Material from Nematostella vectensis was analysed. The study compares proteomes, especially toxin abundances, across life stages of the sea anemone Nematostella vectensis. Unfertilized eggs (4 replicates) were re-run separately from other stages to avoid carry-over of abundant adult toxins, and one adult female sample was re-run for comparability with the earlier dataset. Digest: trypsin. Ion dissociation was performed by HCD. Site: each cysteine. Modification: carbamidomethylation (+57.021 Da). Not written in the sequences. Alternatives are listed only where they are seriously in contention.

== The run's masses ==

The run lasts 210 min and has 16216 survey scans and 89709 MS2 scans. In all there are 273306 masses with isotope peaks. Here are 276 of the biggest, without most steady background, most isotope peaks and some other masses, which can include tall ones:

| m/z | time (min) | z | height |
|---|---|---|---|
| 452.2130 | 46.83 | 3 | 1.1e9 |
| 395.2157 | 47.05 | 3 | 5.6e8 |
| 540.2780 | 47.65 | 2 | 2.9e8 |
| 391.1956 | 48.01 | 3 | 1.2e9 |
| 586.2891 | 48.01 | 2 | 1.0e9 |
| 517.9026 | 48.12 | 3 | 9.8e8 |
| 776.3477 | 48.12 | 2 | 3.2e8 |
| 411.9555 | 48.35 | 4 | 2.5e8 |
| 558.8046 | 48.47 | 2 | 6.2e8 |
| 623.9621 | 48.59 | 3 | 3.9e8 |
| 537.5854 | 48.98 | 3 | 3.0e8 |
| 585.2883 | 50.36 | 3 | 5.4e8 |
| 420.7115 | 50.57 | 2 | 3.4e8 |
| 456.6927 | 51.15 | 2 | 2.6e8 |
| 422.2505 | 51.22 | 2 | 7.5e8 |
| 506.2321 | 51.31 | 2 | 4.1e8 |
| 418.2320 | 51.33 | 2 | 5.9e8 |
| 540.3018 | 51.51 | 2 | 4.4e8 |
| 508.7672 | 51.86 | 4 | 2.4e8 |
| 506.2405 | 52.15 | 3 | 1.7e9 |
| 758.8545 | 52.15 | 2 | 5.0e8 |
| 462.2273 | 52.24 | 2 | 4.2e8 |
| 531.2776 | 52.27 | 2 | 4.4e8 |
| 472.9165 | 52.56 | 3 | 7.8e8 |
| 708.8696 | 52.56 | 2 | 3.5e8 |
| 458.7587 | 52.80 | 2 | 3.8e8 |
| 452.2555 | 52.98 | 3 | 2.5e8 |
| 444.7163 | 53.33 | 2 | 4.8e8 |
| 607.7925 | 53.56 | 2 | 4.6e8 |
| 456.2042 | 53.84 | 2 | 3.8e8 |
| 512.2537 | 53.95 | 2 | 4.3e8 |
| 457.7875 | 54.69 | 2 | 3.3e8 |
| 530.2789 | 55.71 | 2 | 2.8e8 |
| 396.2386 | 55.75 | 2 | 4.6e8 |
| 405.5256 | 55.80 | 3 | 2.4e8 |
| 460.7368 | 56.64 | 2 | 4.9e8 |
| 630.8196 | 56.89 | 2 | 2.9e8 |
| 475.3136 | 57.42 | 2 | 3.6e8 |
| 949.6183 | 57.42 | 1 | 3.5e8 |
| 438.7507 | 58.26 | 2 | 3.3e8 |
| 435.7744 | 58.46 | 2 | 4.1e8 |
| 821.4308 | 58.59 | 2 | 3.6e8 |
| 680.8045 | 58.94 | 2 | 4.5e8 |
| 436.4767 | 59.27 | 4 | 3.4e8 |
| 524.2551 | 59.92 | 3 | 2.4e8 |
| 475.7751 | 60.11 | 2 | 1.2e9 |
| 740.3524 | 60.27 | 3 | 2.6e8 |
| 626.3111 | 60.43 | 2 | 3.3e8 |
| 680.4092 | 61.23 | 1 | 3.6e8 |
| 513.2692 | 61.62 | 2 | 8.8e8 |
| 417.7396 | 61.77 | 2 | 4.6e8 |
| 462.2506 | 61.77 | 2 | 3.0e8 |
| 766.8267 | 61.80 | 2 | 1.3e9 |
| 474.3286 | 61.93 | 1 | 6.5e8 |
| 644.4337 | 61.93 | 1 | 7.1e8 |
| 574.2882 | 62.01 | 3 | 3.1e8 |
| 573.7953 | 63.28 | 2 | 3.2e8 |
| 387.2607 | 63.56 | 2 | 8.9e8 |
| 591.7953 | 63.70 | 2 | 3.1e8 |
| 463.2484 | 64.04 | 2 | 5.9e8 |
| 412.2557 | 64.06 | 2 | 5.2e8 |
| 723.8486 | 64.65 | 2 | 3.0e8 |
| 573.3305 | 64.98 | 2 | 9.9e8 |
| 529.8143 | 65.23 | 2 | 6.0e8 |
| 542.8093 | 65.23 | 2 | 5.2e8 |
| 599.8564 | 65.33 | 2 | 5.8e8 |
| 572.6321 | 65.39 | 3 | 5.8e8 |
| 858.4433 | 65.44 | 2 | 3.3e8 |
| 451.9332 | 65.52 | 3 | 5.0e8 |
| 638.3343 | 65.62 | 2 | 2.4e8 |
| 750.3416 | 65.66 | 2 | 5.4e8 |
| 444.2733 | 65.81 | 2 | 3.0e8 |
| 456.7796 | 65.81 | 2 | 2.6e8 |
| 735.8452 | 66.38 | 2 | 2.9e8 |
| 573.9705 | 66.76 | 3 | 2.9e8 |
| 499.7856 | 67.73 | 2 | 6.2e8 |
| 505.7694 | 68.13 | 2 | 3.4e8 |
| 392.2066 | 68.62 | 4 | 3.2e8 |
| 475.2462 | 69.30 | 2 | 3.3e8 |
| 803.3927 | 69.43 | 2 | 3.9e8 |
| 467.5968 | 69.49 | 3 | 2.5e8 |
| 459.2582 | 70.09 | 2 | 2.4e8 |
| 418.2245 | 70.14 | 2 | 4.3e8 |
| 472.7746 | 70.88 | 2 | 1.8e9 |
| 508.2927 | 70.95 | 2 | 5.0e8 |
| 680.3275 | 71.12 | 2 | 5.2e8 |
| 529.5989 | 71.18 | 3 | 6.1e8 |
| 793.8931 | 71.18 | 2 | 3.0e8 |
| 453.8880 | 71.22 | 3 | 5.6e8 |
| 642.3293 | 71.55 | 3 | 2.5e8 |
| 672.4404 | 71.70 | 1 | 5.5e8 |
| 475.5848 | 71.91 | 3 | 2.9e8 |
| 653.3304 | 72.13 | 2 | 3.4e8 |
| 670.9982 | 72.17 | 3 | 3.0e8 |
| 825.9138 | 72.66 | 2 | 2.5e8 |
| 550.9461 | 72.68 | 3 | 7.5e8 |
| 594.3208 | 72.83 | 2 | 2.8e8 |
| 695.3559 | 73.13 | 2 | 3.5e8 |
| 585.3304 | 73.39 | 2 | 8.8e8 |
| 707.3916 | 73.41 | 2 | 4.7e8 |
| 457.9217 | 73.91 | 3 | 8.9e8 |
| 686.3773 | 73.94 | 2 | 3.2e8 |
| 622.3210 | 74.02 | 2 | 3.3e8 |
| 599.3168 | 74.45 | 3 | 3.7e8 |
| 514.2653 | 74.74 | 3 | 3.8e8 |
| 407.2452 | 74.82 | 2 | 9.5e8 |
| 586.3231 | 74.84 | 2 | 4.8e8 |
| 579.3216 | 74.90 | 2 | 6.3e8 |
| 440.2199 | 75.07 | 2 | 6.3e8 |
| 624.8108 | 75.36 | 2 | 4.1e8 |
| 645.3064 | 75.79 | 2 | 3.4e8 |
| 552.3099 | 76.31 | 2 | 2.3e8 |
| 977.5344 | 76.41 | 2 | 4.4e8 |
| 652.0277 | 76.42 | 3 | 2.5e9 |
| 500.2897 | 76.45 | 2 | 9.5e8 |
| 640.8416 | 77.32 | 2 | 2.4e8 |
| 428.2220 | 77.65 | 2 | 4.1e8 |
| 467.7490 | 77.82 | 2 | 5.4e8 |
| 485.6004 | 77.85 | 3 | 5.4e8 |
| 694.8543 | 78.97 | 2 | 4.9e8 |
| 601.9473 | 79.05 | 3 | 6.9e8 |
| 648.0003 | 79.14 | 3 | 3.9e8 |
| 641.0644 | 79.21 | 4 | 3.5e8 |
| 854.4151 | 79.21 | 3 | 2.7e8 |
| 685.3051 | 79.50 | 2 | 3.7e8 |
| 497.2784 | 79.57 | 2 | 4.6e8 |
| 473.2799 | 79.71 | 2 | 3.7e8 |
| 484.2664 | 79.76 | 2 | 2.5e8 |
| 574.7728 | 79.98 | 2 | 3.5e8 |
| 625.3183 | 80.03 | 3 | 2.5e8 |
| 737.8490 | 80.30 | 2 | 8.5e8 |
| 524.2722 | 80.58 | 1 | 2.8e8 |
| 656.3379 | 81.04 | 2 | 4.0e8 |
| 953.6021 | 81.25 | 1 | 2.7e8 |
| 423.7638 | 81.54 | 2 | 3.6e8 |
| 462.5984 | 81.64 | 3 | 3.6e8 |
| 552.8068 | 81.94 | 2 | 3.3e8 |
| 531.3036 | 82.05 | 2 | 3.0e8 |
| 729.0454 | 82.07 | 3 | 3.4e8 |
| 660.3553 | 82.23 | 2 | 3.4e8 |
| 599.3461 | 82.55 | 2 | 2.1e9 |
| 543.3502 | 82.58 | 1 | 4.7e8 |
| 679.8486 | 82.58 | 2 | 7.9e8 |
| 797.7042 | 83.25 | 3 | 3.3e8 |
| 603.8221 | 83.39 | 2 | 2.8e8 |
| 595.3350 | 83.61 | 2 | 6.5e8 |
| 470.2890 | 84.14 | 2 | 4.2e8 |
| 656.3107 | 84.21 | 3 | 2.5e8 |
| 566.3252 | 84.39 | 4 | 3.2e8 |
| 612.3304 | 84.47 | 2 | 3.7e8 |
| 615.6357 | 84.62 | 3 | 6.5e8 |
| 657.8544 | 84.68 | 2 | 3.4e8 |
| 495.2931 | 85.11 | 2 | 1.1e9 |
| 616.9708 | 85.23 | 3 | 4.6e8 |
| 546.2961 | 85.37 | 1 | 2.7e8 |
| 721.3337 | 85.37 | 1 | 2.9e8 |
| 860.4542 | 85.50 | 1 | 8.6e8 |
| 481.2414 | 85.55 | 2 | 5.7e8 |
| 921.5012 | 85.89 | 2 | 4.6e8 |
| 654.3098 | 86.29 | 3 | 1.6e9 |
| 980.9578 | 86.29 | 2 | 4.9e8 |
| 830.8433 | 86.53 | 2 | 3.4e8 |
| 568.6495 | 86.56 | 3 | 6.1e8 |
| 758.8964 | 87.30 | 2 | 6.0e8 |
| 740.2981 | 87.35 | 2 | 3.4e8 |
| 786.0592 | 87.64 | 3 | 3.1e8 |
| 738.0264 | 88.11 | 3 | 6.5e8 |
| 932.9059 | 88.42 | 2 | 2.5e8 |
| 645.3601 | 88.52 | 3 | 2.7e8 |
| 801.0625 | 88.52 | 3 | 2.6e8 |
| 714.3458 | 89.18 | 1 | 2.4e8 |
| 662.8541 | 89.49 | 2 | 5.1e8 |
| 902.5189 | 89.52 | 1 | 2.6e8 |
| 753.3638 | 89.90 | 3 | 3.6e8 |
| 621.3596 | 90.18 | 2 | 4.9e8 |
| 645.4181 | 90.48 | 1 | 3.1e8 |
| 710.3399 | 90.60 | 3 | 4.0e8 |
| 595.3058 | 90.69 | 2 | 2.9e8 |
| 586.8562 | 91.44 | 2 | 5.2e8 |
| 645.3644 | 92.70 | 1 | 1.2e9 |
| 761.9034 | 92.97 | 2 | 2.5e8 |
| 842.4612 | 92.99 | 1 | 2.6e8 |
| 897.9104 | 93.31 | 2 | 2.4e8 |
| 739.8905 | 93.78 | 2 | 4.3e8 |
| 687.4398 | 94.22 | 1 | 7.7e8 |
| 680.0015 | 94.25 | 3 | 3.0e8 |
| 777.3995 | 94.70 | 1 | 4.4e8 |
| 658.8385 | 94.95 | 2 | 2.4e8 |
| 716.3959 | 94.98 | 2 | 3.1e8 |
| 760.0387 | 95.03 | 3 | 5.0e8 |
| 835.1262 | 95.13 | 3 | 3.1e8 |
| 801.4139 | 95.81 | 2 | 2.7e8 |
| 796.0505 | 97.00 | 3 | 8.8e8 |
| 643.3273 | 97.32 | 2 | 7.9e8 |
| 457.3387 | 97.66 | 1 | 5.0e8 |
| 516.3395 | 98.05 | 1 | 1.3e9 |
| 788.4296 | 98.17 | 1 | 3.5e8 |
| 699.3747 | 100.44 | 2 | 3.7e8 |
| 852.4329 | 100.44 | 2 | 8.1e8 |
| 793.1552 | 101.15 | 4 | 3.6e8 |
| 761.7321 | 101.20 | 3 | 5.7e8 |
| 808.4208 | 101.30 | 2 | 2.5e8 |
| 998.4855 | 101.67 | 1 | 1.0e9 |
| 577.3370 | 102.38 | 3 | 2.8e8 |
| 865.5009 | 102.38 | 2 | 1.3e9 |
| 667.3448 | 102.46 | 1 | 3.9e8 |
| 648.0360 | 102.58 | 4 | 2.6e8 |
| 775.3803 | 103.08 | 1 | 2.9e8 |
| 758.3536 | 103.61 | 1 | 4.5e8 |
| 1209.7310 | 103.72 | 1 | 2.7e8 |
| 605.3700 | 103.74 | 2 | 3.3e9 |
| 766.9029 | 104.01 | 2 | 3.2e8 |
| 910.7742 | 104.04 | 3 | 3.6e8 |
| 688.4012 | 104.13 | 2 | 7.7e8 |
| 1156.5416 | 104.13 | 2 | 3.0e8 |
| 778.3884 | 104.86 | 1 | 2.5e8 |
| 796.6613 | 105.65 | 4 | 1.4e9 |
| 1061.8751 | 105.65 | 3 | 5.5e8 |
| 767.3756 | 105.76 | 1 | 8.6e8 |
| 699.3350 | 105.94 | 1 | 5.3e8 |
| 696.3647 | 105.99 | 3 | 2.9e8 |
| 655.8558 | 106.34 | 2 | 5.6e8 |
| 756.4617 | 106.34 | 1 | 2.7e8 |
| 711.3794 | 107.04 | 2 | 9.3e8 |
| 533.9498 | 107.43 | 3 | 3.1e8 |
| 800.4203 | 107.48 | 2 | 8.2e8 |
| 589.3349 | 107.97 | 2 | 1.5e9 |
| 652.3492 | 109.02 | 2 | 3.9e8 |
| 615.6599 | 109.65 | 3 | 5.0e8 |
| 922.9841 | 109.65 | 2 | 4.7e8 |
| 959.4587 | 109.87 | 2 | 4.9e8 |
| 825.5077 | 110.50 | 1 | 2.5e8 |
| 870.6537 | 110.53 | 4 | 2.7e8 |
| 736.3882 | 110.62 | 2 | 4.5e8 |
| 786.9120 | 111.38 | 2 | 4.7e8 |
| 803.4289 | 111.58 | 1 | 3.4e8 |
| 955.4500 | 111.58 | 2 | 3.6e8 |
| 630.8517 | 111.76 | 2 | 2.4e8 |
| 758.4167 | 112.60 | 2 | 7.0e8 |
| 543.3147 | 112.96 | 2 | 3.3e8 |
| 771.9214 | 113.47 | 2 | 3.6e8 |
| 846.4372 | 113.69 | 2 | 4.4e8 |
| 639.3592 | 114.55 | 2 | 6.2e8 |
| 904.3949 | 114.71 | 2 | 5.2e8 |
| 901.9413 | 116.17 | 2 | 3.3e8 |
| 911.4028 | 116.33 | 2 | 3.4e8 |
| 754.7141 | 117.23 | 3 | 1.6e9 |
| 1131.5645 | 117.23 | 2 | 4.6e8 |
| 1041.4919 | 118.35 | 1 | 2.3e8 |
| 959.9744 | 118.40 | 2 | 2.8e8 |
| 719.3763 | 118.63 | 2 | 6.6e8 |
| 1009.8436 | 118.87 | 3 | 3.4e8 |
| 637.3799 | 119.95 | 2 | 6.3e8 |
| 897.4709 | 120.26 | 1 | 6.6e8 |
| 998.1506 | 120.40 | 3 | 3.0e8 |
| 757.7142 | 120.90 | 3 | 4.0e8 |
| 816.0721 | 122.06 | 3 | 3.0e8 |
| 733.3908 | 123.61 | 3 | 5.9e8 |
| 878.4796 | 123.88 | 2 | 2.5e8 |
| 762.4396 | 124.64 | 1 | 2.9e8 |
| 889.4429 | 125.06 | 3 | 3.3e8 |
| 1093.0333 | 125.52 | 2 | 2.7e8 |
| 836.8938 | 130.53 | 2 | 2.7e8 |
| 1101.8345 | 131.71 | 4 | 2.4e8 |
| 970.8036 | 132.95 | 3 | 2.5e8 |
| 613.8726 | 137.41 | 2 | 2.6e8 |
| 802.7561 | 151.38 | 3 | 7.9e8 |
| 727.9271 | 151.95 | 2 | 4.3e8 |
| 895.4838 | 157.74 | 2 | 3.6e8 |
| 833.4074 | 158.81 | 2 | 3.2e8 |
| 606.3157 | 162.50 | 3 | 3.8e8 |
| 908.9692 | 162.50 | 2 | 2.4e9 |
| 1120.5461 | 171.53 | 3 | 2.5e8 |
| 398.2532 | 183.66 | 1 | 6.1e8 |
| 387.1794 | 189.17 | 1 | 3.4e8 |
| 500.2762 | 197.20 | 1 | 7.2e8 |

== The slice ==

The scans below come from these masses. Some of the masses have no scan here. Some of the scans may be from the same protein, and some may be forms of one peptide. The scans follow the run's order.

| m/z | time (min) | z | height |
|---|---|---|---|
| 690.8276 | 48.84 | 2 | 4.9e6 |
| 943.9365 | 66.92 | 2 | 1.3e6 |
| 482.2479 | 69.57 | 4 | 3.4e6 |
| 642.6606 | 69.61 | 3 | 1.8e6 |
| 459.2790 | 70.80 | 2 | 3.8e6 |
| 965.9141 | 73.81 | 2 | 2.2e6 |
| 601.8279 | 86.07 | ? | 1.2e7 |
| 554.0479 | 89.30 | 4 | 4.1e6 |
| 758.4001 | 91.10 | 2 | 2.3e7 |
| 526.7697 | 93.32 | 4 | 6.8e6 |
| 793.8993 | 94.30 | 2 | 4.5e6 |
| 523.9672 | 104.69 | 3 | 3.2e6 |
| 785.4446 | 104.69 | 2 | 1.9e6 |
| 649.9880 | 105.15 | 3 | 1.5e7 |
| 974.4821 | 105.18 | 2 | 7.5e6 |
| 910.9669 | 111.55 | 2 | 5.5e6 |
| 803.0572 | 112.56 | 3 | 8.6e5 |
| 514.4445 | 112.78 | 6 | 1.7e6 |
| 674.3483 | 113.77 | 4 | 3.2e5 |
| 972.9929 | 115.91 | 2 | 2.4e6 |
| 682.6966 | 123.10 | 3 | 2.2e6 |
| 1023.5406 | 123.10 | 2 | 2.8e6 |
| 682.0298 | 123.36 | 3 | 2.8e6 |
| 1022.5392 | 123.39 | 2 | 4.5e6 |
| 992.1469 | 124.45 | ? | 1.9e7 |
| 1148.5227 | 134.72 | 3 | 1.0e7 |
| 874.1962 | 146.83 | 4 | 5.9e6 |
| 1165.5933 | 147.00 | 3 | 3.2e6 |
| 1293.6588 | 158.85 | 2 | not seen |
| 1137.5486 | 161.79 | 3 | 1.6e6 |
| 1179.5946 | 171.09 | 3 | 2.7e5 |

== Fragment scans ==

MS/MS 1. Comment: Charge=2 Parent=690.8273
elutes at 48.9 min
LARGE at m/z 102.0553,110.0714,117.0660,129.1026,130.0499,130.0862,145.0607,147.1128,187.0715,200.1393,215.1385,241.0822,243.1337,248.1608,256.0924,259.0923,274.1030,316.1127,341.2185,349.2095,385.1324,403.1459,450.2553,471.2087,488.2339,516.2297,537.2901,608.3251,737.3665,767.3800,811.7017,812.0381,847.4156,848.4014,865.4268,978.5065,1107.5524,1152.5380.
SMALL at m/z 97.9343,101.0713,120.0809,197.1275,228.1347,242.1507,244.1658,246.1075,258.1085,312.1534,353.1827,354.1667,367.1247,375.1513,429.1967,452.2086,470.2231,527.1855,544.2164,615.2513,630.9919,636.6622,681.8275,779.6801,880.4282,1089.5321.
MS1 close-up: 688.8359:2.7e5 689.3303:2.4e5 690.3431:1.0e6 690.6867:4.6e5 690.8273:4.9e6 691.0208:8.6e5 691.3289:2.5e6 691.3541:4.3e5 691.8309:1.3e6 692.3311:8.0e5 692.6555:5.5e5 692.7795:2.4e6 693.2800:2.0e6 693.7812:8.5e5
Identified fragments: y1 (147.11) | y2 (248.16) | y3 (349.21) | y4 (450.26) | y5 (537.29) | y6 (608.33) | y7 (737.37) | y8 (865.43) | y9 (978.51) | y10 (1107.55) | b2 (145.06) | b3 (274.10) | b4 (403.15) | b5 (516.23) | y1-18 (129.10) | y1-17 (130.09) | y8-18 (847.42) | y8-17 (848.40) | y10-18 (1089.53) | b3-18 (256.09) | b4-18 (385.13) | a2 (117.07) | a3 (246.11) | a4 (375.15) | a5 (488.23) | parent-18^2 (681.83) | internal GE (187.07) | internal EL-28 (215.14) | internal EE-18 (241.08) | internal LQ (242.15) | internal EL (243.13) | internal QE (258.11) | internal EE (259.09) | internal GEE (316.11) | internal GEEL (429.20) | imm(Q) (101.07) | imm(E) (102.06)
Peptide: SGEELQEASTTTK (very high, 99%)

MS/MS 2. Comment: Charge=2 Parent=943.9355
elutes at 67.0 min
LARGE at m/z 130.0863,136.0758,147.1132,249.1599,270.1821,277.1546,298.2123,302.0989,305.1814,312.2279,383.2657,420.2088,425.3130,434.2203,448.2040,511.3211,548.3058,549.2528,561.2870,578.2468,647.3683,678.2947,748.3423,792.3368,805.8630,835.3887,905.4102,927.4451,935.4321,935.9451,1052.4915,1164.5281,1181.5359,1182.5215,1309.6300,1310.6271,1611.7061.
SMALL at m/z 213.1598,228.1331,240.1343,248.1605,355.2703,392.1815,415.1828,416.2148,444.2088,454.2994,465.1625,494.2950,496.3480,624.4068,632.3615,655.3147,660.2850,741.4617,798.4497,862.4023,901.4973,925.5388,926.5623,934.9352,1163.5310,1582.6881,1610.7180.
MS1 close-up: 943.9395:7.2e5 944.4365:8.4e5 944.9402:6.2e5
Identified fragments: y1 (147.11) | y2 (248.16) | y3 (305.18) | y4 (434.22) | y5 (549.25) | y6 (678.29) | y7 (792.34) | y8 (905.41) | y9 (1052.49) | y10 (1181.54) | y11 (1309.63) | y11^2 (655.31) | y13^2 (748.34) | y14 (1610.72) | y14^2 (805.86) | y15^2 (862.40) | b2 (277.15) | b3 (392.18) | b5 (578.25) | b7 (835.39) | b13 (1582.69) | y1-17 (130.09) | y4-18 (416.21) | y6-18 (660.29) | y8-18^2 (444.21) | y10-18 (1163.53) | a2 (249.16) | parent-18^2 (934.94) | parent-17^2 (935.43) | internal LN (228.13) | internal DGE (302.10) | internal IDGE (415.18) | imm(Y) (136.08) | y11 iso1 (1310.63)
Peptide: YIDGEKEFLNEDEGTK (very high, 99%)

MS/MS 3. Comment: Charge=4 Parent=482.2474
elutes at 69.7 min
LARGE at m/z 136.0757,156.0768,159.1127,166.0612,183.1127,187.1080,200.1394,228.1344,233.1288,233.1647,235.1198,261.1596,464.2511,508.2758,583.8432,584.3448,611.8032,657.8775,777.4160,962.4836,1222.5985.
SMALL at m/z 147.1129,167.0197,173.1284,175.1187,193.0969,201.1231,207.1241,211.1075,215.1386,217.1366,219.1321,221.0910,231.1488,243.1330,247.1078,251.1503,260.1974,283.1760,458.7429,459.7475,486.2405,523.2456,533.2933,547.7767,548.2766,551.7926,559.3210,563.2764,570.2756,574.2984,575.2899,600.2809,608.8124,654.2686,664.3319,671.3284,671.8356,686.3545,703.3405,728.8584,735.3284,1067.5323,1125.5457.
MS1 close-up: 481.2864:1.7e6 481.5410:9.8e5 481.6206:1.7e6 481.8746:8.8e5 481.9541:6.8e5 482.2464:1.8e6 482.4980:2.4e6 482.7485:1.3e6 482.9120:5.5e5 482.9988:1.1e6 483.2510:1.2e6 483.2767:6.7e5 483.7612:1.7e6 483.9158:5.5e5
Identified fragments: y1 (156.08) | y8 (962.48) | y9 (1125.55) | y9^2 (563.28) | y10 (1222.60) | y10^2 (611.80) | y12^2 (728.86) | y12^3 (486.24) | b2 (228.13) | y2-18 (251.15) | b2-17 (211.11) | b6-18 (686.35) | a2 (200.14) | imm(Y) (136.08)
Peptide: LNLEPHPYGGYYRPLH (high, 90%)

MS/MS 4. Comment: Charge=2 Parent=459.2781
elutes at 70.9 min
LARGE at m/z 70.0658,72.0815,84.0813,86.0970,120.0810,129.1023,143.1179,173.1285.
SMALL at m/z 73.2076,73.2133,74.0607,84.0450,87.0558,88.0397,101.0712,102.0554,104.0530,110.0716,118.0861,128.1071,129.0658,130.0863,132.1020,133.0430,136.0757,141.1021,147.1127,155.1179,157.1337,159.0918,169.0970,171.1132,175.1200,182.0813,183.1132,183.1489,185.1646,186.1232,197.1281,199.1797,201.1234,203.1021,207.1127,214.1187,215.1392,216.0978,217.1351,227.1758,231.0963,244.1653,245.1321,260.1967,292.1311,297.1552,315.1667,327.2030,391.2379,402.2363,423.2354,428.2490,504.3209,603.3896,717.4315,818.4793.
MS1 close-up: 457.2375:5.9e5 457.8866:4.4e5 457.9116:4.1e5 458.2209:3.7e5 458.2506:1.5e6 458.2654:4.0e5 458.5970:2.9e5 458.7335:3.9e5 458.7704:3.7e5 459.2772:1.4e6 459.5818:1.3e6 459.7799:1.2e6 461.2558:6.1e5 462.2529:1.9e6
Identified fragments: y1 (147.11) | y2 (260.20) | y3 (391.24) | y4 (504.32) | y5 (603.39) | y6 (717.43) | y7 (818.48) | b2 (201.12) | b3 (315.17) | y1-18 (129.10) | y1-17 (130.09) | b2-18 (183.11) | b3-18 (297.16) | a2 (173.13) | internal NV-28 (186.12) | internal NV (214.12) | internal TN (216.10) | internal LM-28 (217.14) | internal LM (245.13) | internal NVL (327.20) | internal TNVL (428.25) | imm(V) (72.08) | imm(T) (74.06) | imm(K-17) (84.08) | imm(L/I) (86.10) | imm(N) (87.06) | imm(M) (104.05)
Peptide: VTNVLMLK (very high, 99%)

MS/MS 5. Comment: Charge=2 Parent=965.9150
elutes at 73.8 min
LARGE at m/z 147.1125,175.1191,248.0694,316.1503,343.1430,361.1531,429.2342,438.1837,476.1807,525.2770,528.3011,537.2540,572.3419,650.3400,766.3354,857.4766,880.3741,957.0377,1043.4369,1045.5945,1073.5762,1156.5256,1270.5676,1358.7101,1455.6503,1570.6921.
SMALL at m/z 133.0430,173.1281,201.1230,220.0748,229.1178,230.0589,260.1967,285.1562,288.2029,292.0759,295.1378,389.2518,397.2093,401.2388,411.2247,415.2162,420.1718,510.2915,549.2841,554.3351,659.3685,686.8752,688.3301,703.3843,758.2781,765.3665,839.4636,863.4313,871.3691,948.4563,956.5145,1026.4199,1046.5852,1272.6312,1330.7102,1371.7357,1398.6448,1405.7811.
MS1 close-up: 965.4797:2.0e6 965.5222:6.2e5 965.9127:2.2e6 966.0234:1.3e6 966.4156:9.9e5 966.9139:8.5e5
Identified fragments: y1 (175.12) | y2 (288.20) | y3 (389.25) | y4 (549.28) | y6 (766.34) | y7 (880.37) | y8 (1043.44) | y9 (1156.53) | y10 (1270.57) | y11 (1398.64) | y12 (1455.65) | y13 (1570.69) | b2 (248.07) | b3 (361.15) | b4 (476.18) | y8-17 (1026.42) | b2-18 (230.06) | b3-18 (343.14) | b7-17 (758.28) | b8-17 (871.37) | a1 (133.04) | a2 (220.07) | internal SL-28 (173.13) | internal SL (201.12) | internal LD (229.12) | internal SLD (316.15)
Peptide: CSLDGQNIYNGCCTLR (very high, 99%)

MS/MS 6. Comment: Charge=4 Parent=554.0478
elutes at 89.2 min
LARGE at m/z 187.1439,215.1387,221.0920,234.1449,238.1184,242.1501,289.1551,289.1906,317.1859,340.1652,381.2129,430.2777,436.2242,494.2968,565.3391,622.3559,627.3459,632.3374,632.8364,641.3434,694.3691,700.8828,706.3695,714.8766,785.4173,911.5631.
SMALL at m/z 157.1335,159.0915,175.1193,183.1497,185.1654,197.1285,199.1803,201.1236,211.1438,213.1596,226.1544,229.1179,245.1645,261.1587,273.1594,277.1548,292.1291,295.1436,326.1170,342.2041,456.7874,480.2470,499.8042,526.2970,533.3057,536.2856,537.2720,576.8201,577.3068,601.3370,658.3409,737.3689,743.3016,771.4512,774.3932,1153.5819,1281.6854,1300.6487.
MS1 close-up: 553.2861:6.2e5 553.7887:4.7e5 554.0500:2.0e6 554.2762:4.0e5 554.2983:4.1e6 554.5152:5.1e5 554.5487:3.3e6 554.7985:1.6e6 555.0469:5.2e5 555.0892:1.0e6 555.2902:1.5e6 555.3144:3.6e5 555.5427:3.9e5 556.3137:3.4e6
Identified fragments: y2 (234.14) | y3 (381.21) | y4 (494.30) | y5 (565.34) | y6 (622.36) | y7 (785.42) | b2 (226.15) | b9^2 (533.31) | b10^2 (576.82) | b11 (1281.69) | b11^2 (641.34) | b12^2 (714.88) | b4-17^2 (211.14) | b11-18^2 (632.34) | b12-17^2 (706.37) | internal GAL (242.15) | internal YGA (292.13) | b11-18^2 iso1 (632.84)
Peptide: KPLVINREDSEFYGALFSK (very high, 99%)

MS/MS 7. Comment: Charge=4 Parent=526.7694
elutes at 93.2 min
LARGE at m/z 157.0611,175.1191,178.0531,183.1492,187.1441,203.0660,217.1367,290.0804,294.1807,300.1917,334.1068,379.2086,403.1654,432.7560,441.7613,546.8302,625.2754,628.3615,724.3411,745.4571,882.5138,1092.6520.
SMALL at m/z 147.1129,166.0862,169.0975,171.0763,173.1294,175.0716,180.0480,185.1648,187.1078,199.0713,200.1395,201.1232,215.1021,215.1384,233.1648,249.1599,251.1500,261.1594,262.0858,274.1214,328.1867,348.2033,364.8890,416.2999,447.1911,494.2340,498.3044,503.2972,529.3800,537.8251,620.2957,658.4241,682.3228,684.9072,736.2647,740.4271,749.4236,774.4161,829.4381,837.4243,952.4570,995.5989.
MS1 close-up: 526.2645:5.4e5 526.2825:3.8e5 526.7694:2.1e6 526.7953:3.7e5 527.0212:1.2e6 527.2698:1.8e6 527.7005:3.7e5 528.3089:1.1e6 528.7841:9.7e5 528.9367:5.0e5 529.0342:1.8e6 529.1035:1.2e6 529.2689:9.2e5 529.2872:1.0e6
Identified fragments: y1 (175.12) | y3 (416.30) | y4 (529.38) | y5 (658.42) | y6 (745.46) | y6^3 (249.16) | y7 (882.51) | y7^2 (441.76) | y8 (995.60) | y8^2 (498.30) | y9 (1092.65) | y9^2 (546.83) | y9^3 (364.89) | y10^2 (628.36) | y11^2 (684.91) | y12^2 (749.42) | y13^2 (829.44) | b2 (203.07) | b3 (334.11) | b4 (447.19) | b6 (736.26) | y3-17^2 (200.14) | y7-18^2 (432.76) | y9-18^2 (537.83) | a2 (175.07) | internal IH (251.15) | internal CE-28 (262.09) | internal LC (274.12) | internal CE (290.08) | internal PIH (348.20) | internal LCE (403.17)
Peptide: SDMLCELYPIHSEILKR (very high, 99%)

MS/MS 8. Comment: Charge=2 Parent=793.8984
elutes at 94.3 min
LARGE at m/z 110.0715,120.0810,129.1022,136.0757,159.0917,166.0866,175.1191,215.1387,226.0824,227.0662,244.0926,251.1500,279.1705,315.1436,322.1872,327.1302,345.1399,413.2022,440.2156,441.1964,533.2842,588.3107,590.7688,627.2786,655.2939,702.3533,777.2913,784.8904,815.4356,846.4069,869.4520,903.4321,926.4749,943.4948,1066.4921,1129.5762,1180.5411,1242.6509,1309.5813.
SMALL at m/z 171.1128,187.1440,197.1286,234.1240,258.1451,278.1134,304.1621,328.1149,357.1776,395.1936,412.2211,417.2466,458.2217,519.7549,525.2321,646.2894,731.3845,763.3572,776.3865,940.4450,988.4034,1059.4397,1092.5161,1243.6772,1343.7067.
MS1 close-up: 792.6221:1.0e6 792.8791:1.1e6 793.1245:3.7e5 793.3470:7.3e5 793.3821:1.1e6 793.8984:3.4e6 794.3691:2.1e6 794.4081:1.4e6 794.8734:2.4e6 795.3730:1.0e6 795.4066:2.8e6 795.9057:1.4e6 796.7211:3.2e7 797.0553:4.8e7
Identified fragments: y1 (175.12) | y2 (304.16) | y3 (417.25) | y5 (588.31) | y6 (702.35) | y7 (815.44) | y8 (943.49) | y9 (1129.58) | y10 (1242.65) | y11 (1343.71) | b2 (244.09) | b3 (345.14) | b4 (458.22) | y8-17 (926.47) | b2-18 (226.08) | b2-17 (227.07) | b3-18 (327.13) | b3-17 (328.11) | b4-18 (440.22) | b4-17 (441.20) | b5-17 (627.28) | parent-18^2 (784.89) | internal TL-28 (187.14) | internal TL-18 (197.13) | internal TL (215.14) | internal WQ (315.14) | internal NLE (357.18) | imm(W) (159.09)
Peptide: QDTLWQLNGNLER (very high, 99%)

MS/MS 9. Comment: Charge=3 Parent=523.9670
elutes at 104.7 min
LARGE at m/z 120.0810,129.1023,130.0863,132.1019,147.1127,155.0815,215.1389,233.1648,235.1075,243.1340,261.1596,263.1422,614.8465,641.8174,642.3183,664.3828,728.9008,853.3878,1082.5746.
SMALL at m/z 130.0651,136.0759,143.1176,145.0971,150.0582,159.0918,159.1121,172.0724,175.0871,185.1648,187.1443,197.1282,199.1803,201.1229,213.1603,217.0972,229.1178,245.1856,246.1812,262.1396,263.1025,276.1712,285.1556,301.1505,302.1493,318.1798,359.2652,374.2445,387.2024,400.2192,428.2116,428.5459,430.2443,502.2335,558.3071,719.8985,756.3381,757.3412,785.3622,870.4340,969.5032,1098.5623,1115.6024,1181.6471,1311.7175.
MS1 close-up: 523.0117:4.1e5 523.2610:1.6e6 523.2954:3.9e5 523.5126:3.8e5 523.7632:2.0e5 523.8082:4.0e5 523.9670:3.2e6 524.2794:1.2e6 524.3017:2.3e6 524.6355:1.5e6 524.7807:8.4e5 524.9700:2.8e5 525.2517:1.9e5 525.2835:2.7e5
Identified fragments: y1 (147.11) | y2 (246.18) | y3 (359.27) | y9 (1115.60) | y9^2 (558.31) | y10^2 (614.85) | y11^2 (664.38) | y12^2 (728.90) | b2 (243.13) | y1-18 (129.10) | y1-17 (130.09) | y12-18^2 (719.90) | a2 (215.14)
Peptide: IEVLQELRDDLVK (very high, 99%)

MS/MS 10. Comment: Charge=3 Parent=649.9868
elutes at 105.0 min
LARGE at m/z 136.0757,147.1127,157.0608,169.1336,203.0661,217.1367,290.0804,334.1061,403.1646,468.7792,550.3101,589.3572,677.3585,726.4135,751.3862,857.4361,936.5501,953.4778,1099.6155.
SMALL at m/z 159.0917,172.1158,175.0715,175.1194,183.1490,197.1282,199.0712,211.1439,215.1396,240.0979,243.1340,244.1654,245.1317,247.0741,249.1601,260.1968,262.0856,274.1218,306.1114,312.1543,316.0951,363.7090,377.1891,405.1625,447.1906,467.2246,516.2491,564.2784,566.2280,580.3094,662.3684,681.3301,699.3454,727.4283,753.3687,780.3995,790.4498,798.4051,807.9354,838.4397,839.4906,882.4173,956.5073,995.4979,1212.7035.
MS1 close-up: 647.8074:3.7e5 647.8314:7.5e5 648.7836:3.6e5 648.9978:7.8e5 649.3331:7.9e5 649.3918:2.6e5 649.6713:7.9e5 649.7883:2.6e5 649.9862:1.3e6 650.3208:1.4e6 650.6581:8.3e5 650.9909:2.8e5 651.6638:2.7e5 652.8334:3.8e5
Compared with scan 7, the neutral mass is about 156.11 Da lighter. Shared peaks include that scan's b2, b3 and b4. Moved by the same mass, divided by the ion's charge: that scan's y3 to 260.20 (y2 here), y6 to 589.36 (y5 here), y7 to 726.41 (y6 here), y7^2 to 363.71 (y6^2 here), y8 to 839.49 (y7 here).
Identified fragments: y1 (147.11) | y2 (260.20) | y5 (589.36) | y6 (726.41) | y6^2 (363.71) | y7 (839.49) | y8 (936.55) | y8^2 (468.78) | y9 (1099.62) | y9^2 (550.31) | y10 (1212.70) | y12^2 (751.39) | y13^2 (807.94) | b2 (203.07) | b3 (334.11) | b4 (447.19) | y11-18^2 (662.37) | b3-18 (316.10) | a2 (175.07) | a3 (306.11) | internal PI-28 (183.15) | internal PI (211.14) | internal EL-28 (215.14) | internal ML-28 (217.14) | internal EL (243.13) | internal ML (245.13) | internal DM (247.07) | internal CE-28 (262.09) | internal LC (274.12) | internal CE (290.08) | internal LCE (403.16) | internal MLC (405.16) | internal IHSE (467.22) | internal LCEL (516.25) | internal PIHSE (564.28) | internal CELY (566.23) | internal PIHSEI (677.36) | imm(Y) (136.08)
Peptide: SDMLCELYPIHSEILK (high, 90%)

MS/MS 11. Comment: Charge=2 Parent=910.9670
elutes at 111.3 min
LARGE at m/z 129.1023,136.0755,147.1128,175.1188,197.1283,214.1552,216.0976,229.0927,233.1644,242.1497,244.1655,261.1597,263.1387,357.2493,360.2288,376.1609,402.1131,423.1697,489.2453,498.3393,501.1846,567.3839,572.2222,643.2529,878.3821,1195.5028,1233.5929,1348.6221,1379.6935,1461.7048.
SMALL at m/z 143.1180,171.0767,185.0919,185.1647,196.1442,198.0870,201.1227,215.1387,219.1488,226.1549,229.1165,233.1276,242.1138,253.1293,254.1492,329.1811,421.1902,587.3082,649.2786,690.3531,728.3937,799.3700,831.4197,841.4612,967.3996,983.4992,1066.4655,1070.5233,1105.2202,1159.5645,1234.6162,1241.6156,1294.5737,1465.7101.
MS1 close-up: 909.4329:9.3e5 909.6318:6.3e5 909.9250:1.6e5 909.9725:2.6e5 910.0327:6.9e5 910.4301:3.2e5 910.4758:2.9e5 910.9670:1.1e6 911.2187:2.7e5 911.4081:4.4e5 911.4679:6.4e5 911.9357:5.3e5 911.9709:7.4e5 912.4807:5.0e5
Identified fragments: y1 (147.11) | y2 (244.17) | y3 (357.25) | y5 (567.38) | y7 (841.46) | y9 (1070.52) | y10 (1233.59) | y11 (1348.62) | y12 (1461.70) | b2 (261.16) | b3 (360.23) | y1-18 (129.10) | y2-18 (226.15) | a2 (233.16) | imm(Y) (136.08)
Peptide: IFVLDYNDNCPILPK (very high, 99%)

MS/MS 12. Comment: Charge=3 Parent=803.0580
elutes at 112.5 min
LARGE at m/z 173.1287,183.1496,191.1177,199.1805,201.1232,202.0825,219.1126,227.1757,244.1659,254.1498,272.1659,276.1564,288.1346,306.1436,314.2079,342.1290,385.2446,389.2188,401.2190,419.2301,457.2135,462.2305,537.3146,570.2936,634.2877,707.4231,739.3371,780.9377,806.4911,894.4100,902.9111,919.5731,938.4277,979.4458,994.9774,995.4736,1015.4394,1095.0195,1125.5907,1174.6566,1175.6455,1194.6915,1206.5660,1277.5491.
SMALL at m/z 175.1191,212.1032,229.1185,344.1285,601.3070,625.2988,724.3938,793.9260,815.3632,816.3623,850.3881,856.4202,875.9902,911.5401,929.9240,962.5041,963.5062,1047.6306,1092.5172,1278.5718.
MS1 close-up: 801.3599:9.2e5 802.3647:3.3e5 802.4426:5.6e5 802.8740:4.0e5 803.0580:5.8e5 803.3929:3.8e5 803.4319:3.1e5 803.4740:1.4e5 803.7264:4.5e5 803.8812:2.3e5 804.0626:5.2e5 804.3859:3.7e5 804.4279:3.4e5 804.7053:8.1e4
Identified fragments: y2 (276.16) | y3 (462.23) | y4 (625.30) | y5 (739.34) | y7 (1015.44) | y9 (1277.55) | y14^2 (902.91) | y15^2 (938.43) | y16^2 (994.98) | y18^2 (1095.02) | b2 (219.11) | b3 (306.14) | b4 (419.23) | y6-18 (850.39) | y14-17^2 (894.41) | y15-17^2 (929.92) | b3-18 (288.13) | b4-18 (401.22) | a2 (191.12) | internal SLI (314.21) | internal ASLI (385.24) | y16^2 iso1 (995.47)
Peptide: FASLIAPTSNKDFFENYWEK (very high, 99%)

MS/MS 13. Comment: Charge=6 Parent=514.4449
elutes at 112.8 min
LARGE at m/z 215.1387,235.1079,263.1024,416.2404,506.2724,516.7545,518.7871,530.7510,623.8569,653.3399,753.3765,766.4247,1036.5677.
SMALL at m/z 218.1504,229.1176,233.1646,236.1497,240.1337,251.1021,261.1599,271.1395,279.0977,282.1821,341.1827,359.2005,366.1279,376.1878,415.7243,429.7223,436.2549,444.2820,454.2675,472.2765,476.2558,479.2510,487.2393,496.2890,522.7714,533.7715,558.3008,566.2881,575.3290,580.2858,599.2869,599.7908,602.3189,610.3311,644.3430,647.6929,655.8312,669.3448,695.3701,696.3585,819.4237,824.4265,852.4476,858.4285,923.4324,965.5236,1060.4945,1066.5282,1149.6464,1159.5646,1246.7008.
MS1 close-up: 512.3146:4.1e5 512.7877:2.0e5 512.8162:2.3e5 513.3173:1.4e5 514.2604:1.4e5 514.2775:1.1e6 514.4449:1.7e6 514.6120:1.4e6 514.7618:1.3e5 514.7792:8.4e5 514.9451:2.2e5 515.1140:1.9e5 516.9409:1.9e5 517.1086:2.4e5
Identified fragments: nothing assigned
Peptide: none found

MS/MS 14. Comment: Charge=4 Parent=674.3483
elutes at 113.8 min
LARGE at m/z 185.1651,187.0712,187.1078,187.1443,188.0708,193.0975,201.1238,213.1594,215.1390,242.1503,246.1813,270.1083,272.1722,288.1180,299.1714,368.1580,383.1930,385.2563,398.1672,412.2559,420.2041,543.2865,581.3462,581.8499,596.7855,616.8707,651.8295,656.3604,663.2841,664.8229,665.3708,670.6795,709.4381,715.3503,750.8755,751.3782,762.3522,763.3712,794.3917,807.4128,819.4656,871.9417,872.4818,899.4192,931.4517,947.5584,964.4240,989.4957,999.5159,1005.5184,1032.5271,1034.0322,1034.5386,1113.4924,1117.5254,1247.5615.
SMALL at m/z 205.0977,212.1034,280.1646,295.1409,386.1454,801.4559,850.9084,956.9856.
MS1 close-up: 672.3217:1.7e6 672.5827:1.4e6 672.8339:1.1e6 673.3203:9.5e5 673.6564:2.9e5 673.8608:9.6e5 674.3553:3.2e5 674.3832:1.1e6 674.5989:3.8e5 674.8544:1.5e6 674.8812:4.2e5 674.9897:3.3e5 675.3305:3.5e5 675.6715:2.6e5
Identified fragments: y7 (794.39) | y8 (931.45) | y9 (1117.53) | y12^2 (715.35) | y13^2 (750.88) | y14^2 (807.41) | y15^2 (871.94) | y17^2 (956.99) | y18^2 (1005.52) | y18^3 (670.68) | y19^2 (1034.03) | b2 (213.16) | y5-17^2 (295.14) | a2 (185.17) | internal GPG (212.10) | y13^2 iso1 (751.38) | y19^2 iso1 (1034.54)
Peptide: LVDSNVGPGLELAQAIWHSTDKTDK (high, 90%)

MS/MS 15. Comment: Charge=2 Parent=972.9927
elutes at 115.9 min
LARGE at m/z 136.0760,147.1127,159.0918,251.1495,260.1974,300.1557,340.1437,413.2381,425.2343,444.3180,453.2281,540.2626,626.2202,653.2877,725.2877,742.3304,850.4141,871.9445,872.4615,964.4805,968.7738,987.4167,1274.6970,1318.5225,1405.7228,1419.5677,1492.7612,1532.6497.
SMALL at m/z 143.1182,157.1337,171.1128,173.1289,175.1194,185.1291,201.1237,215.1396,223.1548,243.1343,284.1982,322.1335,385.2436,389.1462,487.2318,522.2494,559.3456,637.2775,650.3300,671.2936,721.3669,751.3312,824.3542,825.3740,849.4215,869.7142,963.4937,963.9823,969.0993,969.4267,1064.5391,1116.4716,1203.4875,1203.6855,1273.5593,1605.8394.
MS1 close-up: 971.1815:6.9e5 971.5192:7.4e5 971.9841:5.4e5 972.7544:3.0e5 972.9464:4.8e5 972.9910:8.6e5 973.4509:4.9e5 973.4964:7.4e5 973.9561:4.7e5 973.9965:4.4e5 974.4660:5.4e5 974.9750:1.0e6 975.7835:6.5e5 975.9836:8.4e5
Identified fragments: y1 (147.11) | y2 (260.20) | y4 (444.32) | y5 (559.35) | y12 (1274.70) | y13 (1405.72) | y14 (1492.76) | y15 (1605.84) | y16^2 (871.94) | b3 (340.14) | b4 (453.23) | b5 (540.26) | b6 (671.29) | b7 (742.33) | b12 (1273.56) | b12^2 (637.28) | b14^2 (751.33) | b3-18 (322.13) | b5-18 (522.25) | b6-18 (653.29) | b8-18 (825.37) | a4 (425.23) | parent-18^2 (963.98) | parent-17^2 (964.48) | internal AI-28 (157.13) | internal LS-28 (173.13) | internal AI (185.13) | internal LS (201.12) | internal HL-28 (223.15) | internal HL (251.15) | internal AID (300.16) | internal IDAL (413.24)
Peptide: MAHLSMATTEEAIDALIK (very high, 99%)

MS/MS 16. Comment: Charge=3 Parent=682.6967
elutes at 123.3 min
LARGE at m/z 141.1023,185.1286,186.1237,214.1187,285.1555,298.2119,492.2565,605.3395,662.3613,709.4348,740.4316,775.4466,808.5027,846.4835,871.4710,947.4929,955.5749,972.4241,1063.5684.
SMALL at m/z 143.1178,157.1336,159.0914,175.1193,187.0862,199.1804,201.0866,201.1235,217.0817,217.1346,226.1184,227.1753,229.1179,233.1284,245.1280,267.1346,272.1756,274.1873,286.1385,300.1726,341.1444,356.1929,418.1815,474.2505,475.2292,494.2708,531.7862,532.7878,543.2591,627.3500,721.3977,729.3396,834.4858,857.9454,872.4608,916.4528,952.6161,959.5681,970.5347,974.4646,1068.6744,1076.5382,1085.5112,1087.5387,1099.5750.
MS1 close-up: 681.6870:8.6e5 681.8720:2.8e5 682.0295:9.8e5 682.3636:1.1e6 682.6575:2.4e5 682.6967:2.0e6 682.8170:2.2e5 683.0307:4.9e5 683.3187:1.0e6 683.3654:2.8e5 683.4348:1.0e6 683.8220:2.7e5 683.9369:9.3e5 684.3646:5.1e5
Identified fragments: y1 (175.12) | y4 (492.26) | y5 (605.34) | y6 (662.36) | y7 (775.45) | y8 (846.48) | y9 (959.57) | b2 (214.12) | b3 (285.16) | b4 (356.19) | b10 (972.42) | b11 (1085.51) | y4-17 (475.23) | a2 (186.12) | internal IA-28 (157.13) | internal IA (185.13) | internal II-28 (199.18) | internal AE (201.09) | internal TD (217.08) | internal II (227.18) | internal IIA (298.21)
Peptide: NVAAEATDAEIIALGIPYGR picked at isotope +2 (very high, 99%)

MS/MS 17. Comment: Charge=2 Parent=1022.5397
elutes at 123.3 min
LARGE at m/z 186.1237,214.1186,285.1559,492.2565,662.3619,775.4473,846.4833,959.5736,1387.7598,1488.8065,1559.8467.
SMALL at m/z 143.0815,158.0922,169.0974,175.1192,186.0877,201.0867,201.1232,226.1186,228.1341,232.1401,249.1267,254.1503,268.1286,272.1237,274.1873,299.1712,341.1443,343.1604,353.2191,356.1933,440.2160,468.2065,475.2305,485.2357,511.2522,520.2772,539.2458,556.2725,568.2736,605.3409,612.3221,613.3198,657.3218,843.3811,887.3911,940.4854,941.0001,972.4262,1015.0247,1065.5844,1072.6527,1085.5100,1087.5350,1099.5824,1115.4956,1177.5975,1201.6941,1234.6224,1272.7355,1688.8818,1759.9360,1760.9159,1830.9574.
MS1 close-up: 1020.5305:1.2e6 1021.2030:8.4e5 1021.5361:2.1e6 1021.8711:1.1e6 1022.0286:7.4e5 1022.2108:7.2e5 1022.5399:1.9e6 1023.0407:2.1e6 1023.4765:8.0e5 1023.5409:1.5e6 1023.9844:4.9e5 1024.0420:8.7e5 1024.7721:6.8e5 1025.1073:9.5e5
Identified fragments: y1 (175.12) | y2 (232.14) | y4 (492.26) | y5 (605.34) | y6 (662.36) | y7 (775.45) | y8 (846.48) | y9 (959.57) | y10 (1072.65) | y11 (1201.69) | y12 (1272.74) | y13 (1387.76) | y14 (1488.81) | y15 (1559.85) | y16 (1688.88) | y17 (1759.94) | y18 (1830.96) | b2 (214.12) | b3 (285.16) | b4 (356.19) | b5 (485.24) | b6 (556.27) | b7 (657.32) | b9 (843.38) | b10 (972.43) | b11 (1085.51) | y1-17 (158.09) | y4-17 (475.23) | b3-17 (268.13) | b5-17 (468.21) | b6-17 (539.25) | a2 (186.12) | internal AA (143.08) | internal AE (201.09) | internal AAE (272.12) | internal AAEA (343.16)
Peptide: NVAAEATDAEIIALGIPYGR (very high, 99%)

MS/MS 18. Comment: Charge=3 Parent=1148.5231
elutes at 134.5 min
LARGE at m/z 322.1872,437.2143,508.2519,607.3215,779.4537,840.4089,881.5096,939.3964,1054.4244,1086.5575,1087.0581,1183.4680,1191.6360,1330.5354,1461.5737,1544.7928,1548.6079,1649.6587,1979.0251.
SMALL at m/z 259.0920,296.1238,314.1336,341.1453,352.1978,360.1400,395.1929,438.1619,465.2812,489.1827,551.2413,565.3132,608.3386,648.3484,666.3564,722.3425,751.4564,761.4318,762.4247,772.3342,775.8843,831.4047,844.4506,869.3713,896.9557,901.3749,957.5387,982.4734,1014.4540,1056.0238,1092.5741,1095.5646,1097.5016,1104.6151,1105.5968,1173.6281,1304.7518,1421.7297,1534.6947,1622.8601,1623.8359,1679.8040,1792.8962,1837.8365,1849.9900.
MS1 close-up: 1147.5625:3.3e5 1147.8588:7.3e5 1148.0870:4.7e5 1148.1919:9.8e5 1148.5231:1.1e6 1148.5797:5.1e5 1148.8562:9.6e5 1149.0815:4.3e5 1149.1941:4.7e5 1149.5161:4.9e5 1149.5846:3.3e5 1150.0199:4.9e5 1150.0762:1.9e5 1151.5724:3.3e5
Identified fragments: y2 (322.19) | y3 (437.21) | y4 (508.25) | y5 (607.32) | y6 (722.34) | y8 (939.40) | y9 (1054.42) | y10 (1183.47) | y11 (1330.54) | y12 (1461.57) | y13 (1548.61) | y14 (1649.66) | b3 (352.20) | b4 (465.28) | b6 (666.36) | b10 (1092.57) | b11 (1191.64) | b13 (1421.73) | b14^2 (775.88) | b15 (1679.80) | b15^2 (840.41) | b16 (1792.90) | b16^2 (896.96) | b6-18 (648.35) | b7-18 (761.43) | b11-18 (1173.63) | b15-18^2 (831.40) | b18-17^2 (982.47) | internal EE (259.09) | internal PES-18 (296.12) | internal PES (314.13) | internal TEE (360.14) | internal TEEE (489.18)
Peptide: TLHLSNIPESVTEEELTSMFEDCGDVADFR picked at isotope +2 (very high, 99%)

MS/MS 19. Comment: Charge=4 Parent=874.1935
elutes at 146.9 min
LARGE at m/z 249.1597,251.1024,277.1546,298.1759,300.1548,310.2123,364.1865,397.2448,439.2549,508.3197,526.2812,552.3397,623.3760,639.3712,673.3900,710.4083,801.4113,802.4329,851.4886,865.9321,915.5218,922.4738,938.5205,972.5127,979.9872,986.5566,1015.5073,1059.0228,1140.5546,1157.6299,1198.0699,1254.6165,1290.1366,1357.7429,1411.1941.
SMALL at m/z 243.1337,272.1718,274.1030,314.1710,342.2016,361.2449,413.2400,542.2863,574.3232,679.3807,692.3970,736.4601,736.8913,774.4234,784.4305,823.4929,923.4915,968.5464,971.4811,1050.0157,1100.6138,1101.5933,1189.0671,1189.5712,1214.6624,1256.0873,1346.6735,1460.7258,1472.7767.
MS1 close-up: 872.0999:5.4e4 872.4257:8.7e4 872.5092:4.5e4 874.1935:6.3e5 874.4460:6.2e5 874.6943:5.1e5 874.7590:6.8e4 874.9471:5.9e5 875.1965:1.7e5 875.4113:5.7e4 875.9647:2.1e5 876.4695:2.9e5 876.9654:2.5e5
Identified fragments: y3 (361.24) | y8 (972.51) | y9 (1100.61) | y10 (1157.63) | y12 (1357.74) | y12^2 (679.38) | y13 (1472.78) | y13^2 (736.89) | y14^2 (801.41) | y15^2 (865.93) | y16^2 (922.47) | y17^2 (979.99) | y18^2 (1015.51) | y19^2 (1059.02) | y20^2 (1140.55) | y21^2 (1198.07) | y22^2 (1254.62) | y23^2 (1290.14) | y24^2 (1346.67) | y25^2 (1411.19) | y26^2 (1460.73) | b2 (277.15) | b3 (364.19) | b5 (574.32) | b6 (673.39) | b7 (802.43) | b8 (915.52) | b9 (986.56) | b11 (1214.66) | y17-17^2 (971.48) | y19-18^2 (1050.02) | y21-18^2 (1189.07) | b7-18 (784.43) | b9-18 (968.55) | a2 (249.16) | internal EL (243.13) | internal YS (251.10) | internal SAD (274.10) | internal SPL (298.18) | internal ALD (300.15) | internal PLV (310.21) | internal ELA (314.17) | internal LVE (342.20) | internal SPLV (397.24) | internal VELA (413.24) | internal PLVE (439.25) | internal PLVEL (552.34) | internal PLVELA (623.38) | y21-18^2 iso1 (1189.57)
Peptide: LYSPLVELALDYSADLEEDSIGKPTHEFTLK (very high, 99%)

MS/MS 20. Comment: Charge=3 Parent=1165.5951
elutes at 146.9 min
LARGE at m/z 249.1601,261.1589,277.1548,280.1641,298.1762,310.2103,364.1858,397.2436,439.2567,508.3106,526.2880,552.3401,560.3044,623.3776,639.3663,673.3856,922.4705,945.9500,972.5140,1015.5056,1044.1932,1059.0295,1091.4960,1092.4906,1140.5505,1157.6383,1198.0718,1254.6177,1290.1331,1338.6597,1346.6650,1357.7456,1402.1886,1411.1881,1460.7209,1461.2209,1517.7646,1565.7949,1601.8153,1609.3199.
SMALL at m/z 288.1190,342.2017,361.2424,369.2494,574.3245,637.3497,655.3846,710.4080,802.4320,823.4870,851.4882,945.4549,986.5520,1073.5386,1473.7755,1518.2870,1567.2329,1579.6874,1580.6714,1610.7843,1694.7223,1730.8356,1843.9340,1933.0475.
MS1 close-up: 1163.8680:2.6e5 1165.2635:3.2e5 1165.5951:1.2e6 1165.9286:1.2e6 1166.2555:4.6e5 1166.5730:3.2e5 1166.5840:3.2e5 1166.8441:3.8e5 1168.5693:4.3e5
Identified fragments: y3 (361.24) | y4 (508.31) | y5 (637.35) | y8 (972.51) | y10 (1157.64) | y12 (1357.75) | y14 (1601.82) | y15 (1730.84) | y16 (1843.93) | y16^2 (922.47) | y18^2 (1015.51) | y19^2 (1059.03) | y20^2 (1140.55) | y21^2 (1198.07) | y22^2 (1254.62) | y23^2 (1290.13) | y24^2 (1346.67) | y25^2 (1411.19) | y26^2 (1460.72) | y28^2 (1565.79) | y28^3 (1044.19) | y29^2 (1609.32) | b2 (277.15) | b3 (364.19) | b5 (574.32) | b6 (673.39) | b7 (802.43) | b9 (986.55) | y25-18^2 (1402.19) | b6-18 (655.38) | b14-18 (1517.76) | a2 (249.16) | internal SPL-18 (280.16) | internal SPL (298.18) | internal PLV (310.21) | internal LVE (342.20) | internal SPLV (397.24) | internal PLVE (439.26) | internal PLVEL (552.34) | internal PLVELA (623.38) | y26^2 iso1 (1461.22)
Peptide: LYSPLVELALDYSADLEEDSIGKPTHEFTLK picked at isotope +1 (very high, 99%)

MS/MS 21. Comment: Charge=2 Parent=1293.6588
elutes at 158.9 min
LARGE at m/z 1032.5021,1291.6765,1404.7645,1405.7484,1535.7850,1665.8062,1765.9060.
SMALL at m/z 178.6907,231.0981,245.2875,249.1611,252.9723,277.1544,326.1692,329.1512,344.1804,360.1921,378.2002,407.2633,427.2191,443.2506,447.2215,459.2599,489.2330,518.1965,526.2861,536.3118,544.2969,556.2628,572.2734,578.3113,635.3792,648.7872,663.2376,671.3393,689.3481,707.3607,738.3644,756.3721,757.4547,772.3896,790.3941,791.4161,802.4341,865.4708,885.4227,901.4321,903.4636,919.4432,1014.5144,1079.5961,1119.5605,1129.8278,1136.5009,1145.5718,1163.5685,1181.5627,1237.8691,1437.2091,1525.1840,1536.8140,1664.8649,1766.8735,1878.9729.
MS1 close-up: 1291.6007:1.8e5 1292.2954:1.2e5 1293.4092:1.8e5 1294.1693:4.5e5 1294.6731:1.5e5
Identified fragments: y3 (407.26) | y4 (536.31) | y5 (635.38) | y7 (865.47) | y9 (1079.60) | y11 (1291.68) | y12 (1404.76) | y13 (1535.79) | y14 (1664.86) | y15 (1765.91) | y16 (1878.97) | b2 (277.15) | b3 (378.20) | b5 (578.31) | b6 (707.36) | b10 (1181.56) | b3-18 (360.19) | b4-18 (459.26) | b6-18 (689.35) | b7-18 (802.43) | b10-18 (1163.57) | a2 (249.16) | internal TE (231.10) | internal LPD (326.17) | internal TEL (344.18) | internal LPDT (427.22) | internal VTEL (443.25)
Peptide: IYTVTELTEMLPDTLTEVEFIK picked at isotope +1 (high, 90%)

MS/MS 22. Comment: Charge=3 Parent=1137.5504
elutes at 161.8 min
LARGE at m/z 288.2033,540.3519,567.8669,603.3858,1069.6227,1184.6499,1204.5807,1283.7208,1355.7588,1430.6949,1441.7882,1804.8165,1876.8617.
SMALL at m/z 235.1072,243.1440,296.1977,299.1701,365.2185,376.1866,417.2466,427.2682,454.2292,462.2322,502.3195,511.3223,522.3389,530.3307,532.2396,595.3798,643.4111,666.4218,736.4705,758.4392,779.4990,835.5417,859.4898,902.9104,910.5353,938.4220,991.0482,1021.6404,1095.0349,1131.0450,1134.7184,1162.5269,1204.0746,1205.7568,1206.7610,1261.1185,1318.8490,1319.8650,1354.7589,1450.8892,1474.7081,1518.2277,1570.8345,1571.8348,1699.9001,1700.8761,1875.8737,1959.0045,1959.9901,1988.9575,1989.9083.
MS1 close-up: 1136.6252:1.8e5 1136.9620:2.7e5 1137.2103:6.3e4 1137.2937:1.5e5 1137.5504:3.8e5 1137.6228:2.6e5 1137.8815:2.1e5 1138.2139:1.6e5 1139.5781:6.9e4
Identified fragments: y3 (462.23) | y8 (1162.53) | y14 (1804.82) | y14^2 (902.91) | y15 (1875.87) | y15^2 (938.42) | y16 (1988.96) | y18^2 (1095.03) | y20^2 (1204.07) | y24^2 (1430.69) | b3 (376.19) | b26^2 (1474.71) | b5-18 (532.24) | y20^2 iso1 (1204.58) | y15 iso1 (1876.86)
Peptide: LDFSSPENLFASLIAPTSNKDFFENYWEK picked at isotope +1 (high, 90%)

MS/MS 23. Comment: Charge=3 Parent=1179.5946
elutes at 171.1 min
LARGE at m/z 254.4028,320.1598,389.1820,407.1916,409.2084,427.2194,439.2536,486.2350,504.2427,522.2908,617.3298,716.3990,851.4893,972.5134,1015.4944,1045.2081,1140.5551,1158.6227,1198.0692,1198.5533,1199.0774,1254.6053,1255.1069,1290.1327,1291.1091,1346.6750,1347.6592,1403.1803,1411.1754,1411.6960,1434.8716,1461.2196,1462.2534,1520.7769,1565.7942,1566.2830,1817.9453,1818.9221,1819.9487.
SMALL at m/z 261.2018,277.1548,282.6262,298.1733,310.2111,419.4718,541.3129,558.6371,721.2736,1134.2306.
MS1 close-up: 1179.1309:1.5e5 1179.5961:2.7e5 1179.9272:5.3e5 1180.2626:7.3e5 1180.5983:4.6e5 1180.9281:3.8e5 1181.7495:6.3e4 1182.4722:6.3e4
Identified fragments: y8 (972.51) | y18^2 (1015.49) | y20^2 (1140.56) | y21^2 (1198.07) | y22^2 (1254.61) | y23^2 (1290.13) | y24^2 (1346.68) | y25^2 (1411.18) | y28^2 (1565.79) | b2 (320.16) | b3 (407.19) | b4 (504.24) | b5 (617.33) | b6 (716.40) | b3-18 (389.18) | b4-18 (486.24) | internal SPL (298.17) | internal PLV (310.21) | internal PLVE (439.25) | y22^2 iso1 (1255.11) | y28^2 iso1 (1566.28)
Peptide: [+43.0058]-LYSPLVELALDYSADLEEDSIGKPTHEFTLK (very low, 30%)

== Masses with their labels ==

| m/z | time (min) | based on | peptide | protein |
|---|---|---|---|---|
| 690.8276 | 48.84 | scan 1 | SGEELQEASTTTK | Bifunctional lysine-specific demethylase and histidyl-hydroxylase (A7SRW5) |
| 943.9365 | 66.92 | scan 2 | YIDGEKEFLNEDEGTK | Bifunctional lysine-specific demethylase and histidyl-hydroxylase (A7SRW5) |
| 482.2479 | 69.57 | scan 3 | LNLEPHPYGGYYRPLH | DUF985 domain-containing protein (A7SQ90) |
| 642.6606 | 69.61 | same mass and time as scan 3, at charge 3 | LNLEPHPYGGYYRPLH | DUF985 domain-containing protein (A7SQ90) |
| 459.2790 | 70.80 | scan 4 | VTNVLMLK | RRM domain-containing protein (A7RXA3) |
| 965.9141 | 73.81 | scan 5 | CSLDGQNIYNGCCTLR | RRM domain-containing protein (A7RXA3) |
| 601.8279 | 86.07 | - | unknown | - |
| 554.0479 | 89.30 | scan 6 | KPLVINREDSEFYGALFSK | Bifunctional lysine-specific demethylase and histidyl-hydroxylase (A7SRW5) |
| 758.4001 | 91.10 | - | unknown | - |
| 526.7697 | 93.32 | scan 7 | SDMLCELYPIHSEILKR | DUF985 domain-containing protein (A7SQ90) |
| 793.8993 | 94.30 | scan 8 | QDTLWQLNGNLER | Bifunctional lysine-specific demethylase and histidyl-hydroxylase (A7SRW5) |
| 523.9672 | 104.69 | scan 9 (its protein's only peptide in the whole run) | IEVLQELRDDLVK | CARD domain-containing protein (A7SSM3) (rests on one peptide) |
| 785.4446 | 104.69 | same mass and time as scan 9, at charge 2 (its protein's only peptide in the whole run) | IEVLQELRDDLVK | CARD domain-containing protein (A7SSM3) (rests on one peptide) |
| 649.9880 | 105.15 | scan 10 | SDMLCELYPIHSEILK | DUF985 domain-containing protein (A7SQ90) |
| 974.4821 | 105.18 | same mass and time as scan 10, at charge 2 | SDMLCELYPIHSEILK | DUF985 domain-containing protein (A7SQ90) |
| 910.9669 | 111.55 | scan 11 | IFVLDYNDNCPILPK | Mega-thrombospondin (A0A346ASF3) |
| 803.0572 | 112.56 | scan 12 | FASLIAPTSNKDFFENYWEK | Bifunctional lysine-specific demethylase and histidyl-hydroxylase (A7SRW5) |
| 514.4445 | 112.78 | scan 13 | unknown | - |
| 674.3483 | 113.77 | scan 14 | LVDSNVGPGLELAQAIWHSTDKTDK | Mega-thrombospondin (A0A346ASF3) |
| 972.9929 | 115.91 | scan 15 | MAHLSMATTEEAIDALIK | RRM domain-containing protein (A7RXA3) |
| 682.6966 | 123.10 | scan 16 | NVAAEATDAEIIALGIPYGR picked at isotope +2 | RRM domain-containing protein (A7RXA3) |
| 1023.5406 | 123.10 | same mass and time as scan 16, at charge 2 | NVAAEATDAEIIALGIPYGR picked at isotope +2 | RRM domain-containing protein (A7RXA3) |
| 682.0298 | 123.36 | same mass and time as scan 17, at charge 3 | NVAAEATDAEIIALGIPYGR | RRM domain-containing protein (A7RXA3) |
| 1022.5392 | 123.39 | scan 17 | NVAAEATDAEIIALGIPYGR | RRM domain-containing protein (A7RXA3) |
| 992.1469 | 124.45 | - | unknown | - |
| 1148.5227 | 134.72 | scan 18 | TLHLSNIPESVTEEELTSMFEDCGDVADFR picked at isotope +2 | RRM domain-containing protein (A7RXA3) |
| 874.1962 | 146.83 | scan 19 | LYSPLVELALDYSADLEEDSIGKPTHEFTLK | Bifunctional lysine-specific demethylase and histidyl-hydroxylase (A7SRW5) |
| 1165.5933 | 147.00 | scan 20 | LYSPLVELALDYSADLEEDSIGKPTHEFTLK picked at isotope +1 | Bifunctional lysine-specific demethylase and histidyl-hydroxylase (A7SRW5) |
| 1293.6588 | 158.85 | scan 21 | IYTVTELTEMLPDTLTEVEFIK picked at isotope +1 | Mega-thrombospondin (A0A346ASF3) |
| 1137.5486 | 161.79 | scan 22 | LDFSSPENLFASLIAPTSNKDFFENYWEK picked at isotope +1 | Bifunctional lysine-specific demethylase and histidyl-hydroxylase (A7SRW5) |
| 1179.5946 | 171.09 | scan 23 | [+43.0058]-LYSPLVELALDYSADLEEDSIGKPTHEFTLK (only a guess) | Bifunctional lysine-specific demethylase and histidyl-hydroxylase (A7SRW5), if the peptide is right |

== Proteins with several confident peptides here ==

- Scans 1, 2, 6, 8, 12, 19, 20 and 22: 7 peptides of Bifunctional lysine-specific demethylase and histidyl-hydroxylase (NEMVEDRAFT_v1g230798, A7SRW5). These scans cover residues 26-86, 109-124, 150-162 and 204-234 of its 269 residues. Scan 23 may belong here too.
- Scans 3, 7 and 10: 3 peptides of DUF985 domain-containing protein (NEMVEDRAFT_v1g192342, A7SQ90). These scans cover residues 13-28 and 148-164 of its 181 residues.
- Scans 4, 5, 15, 16, 17 and 18: 5 peptides of RRM domain-containing protein (NEMVEDRAFT_v1g96464, A7RXA3). These scans cover residues 9-36, 179-194, 395-424 and 432-449 of its 470 residues.
- Scans 11, 14 and 21: 3 peptides of Mega-thrombospondin (A0A346ASF3). These scans cover residues 95-116, 1596-1610 and 2462-2486 of its 2805 residues.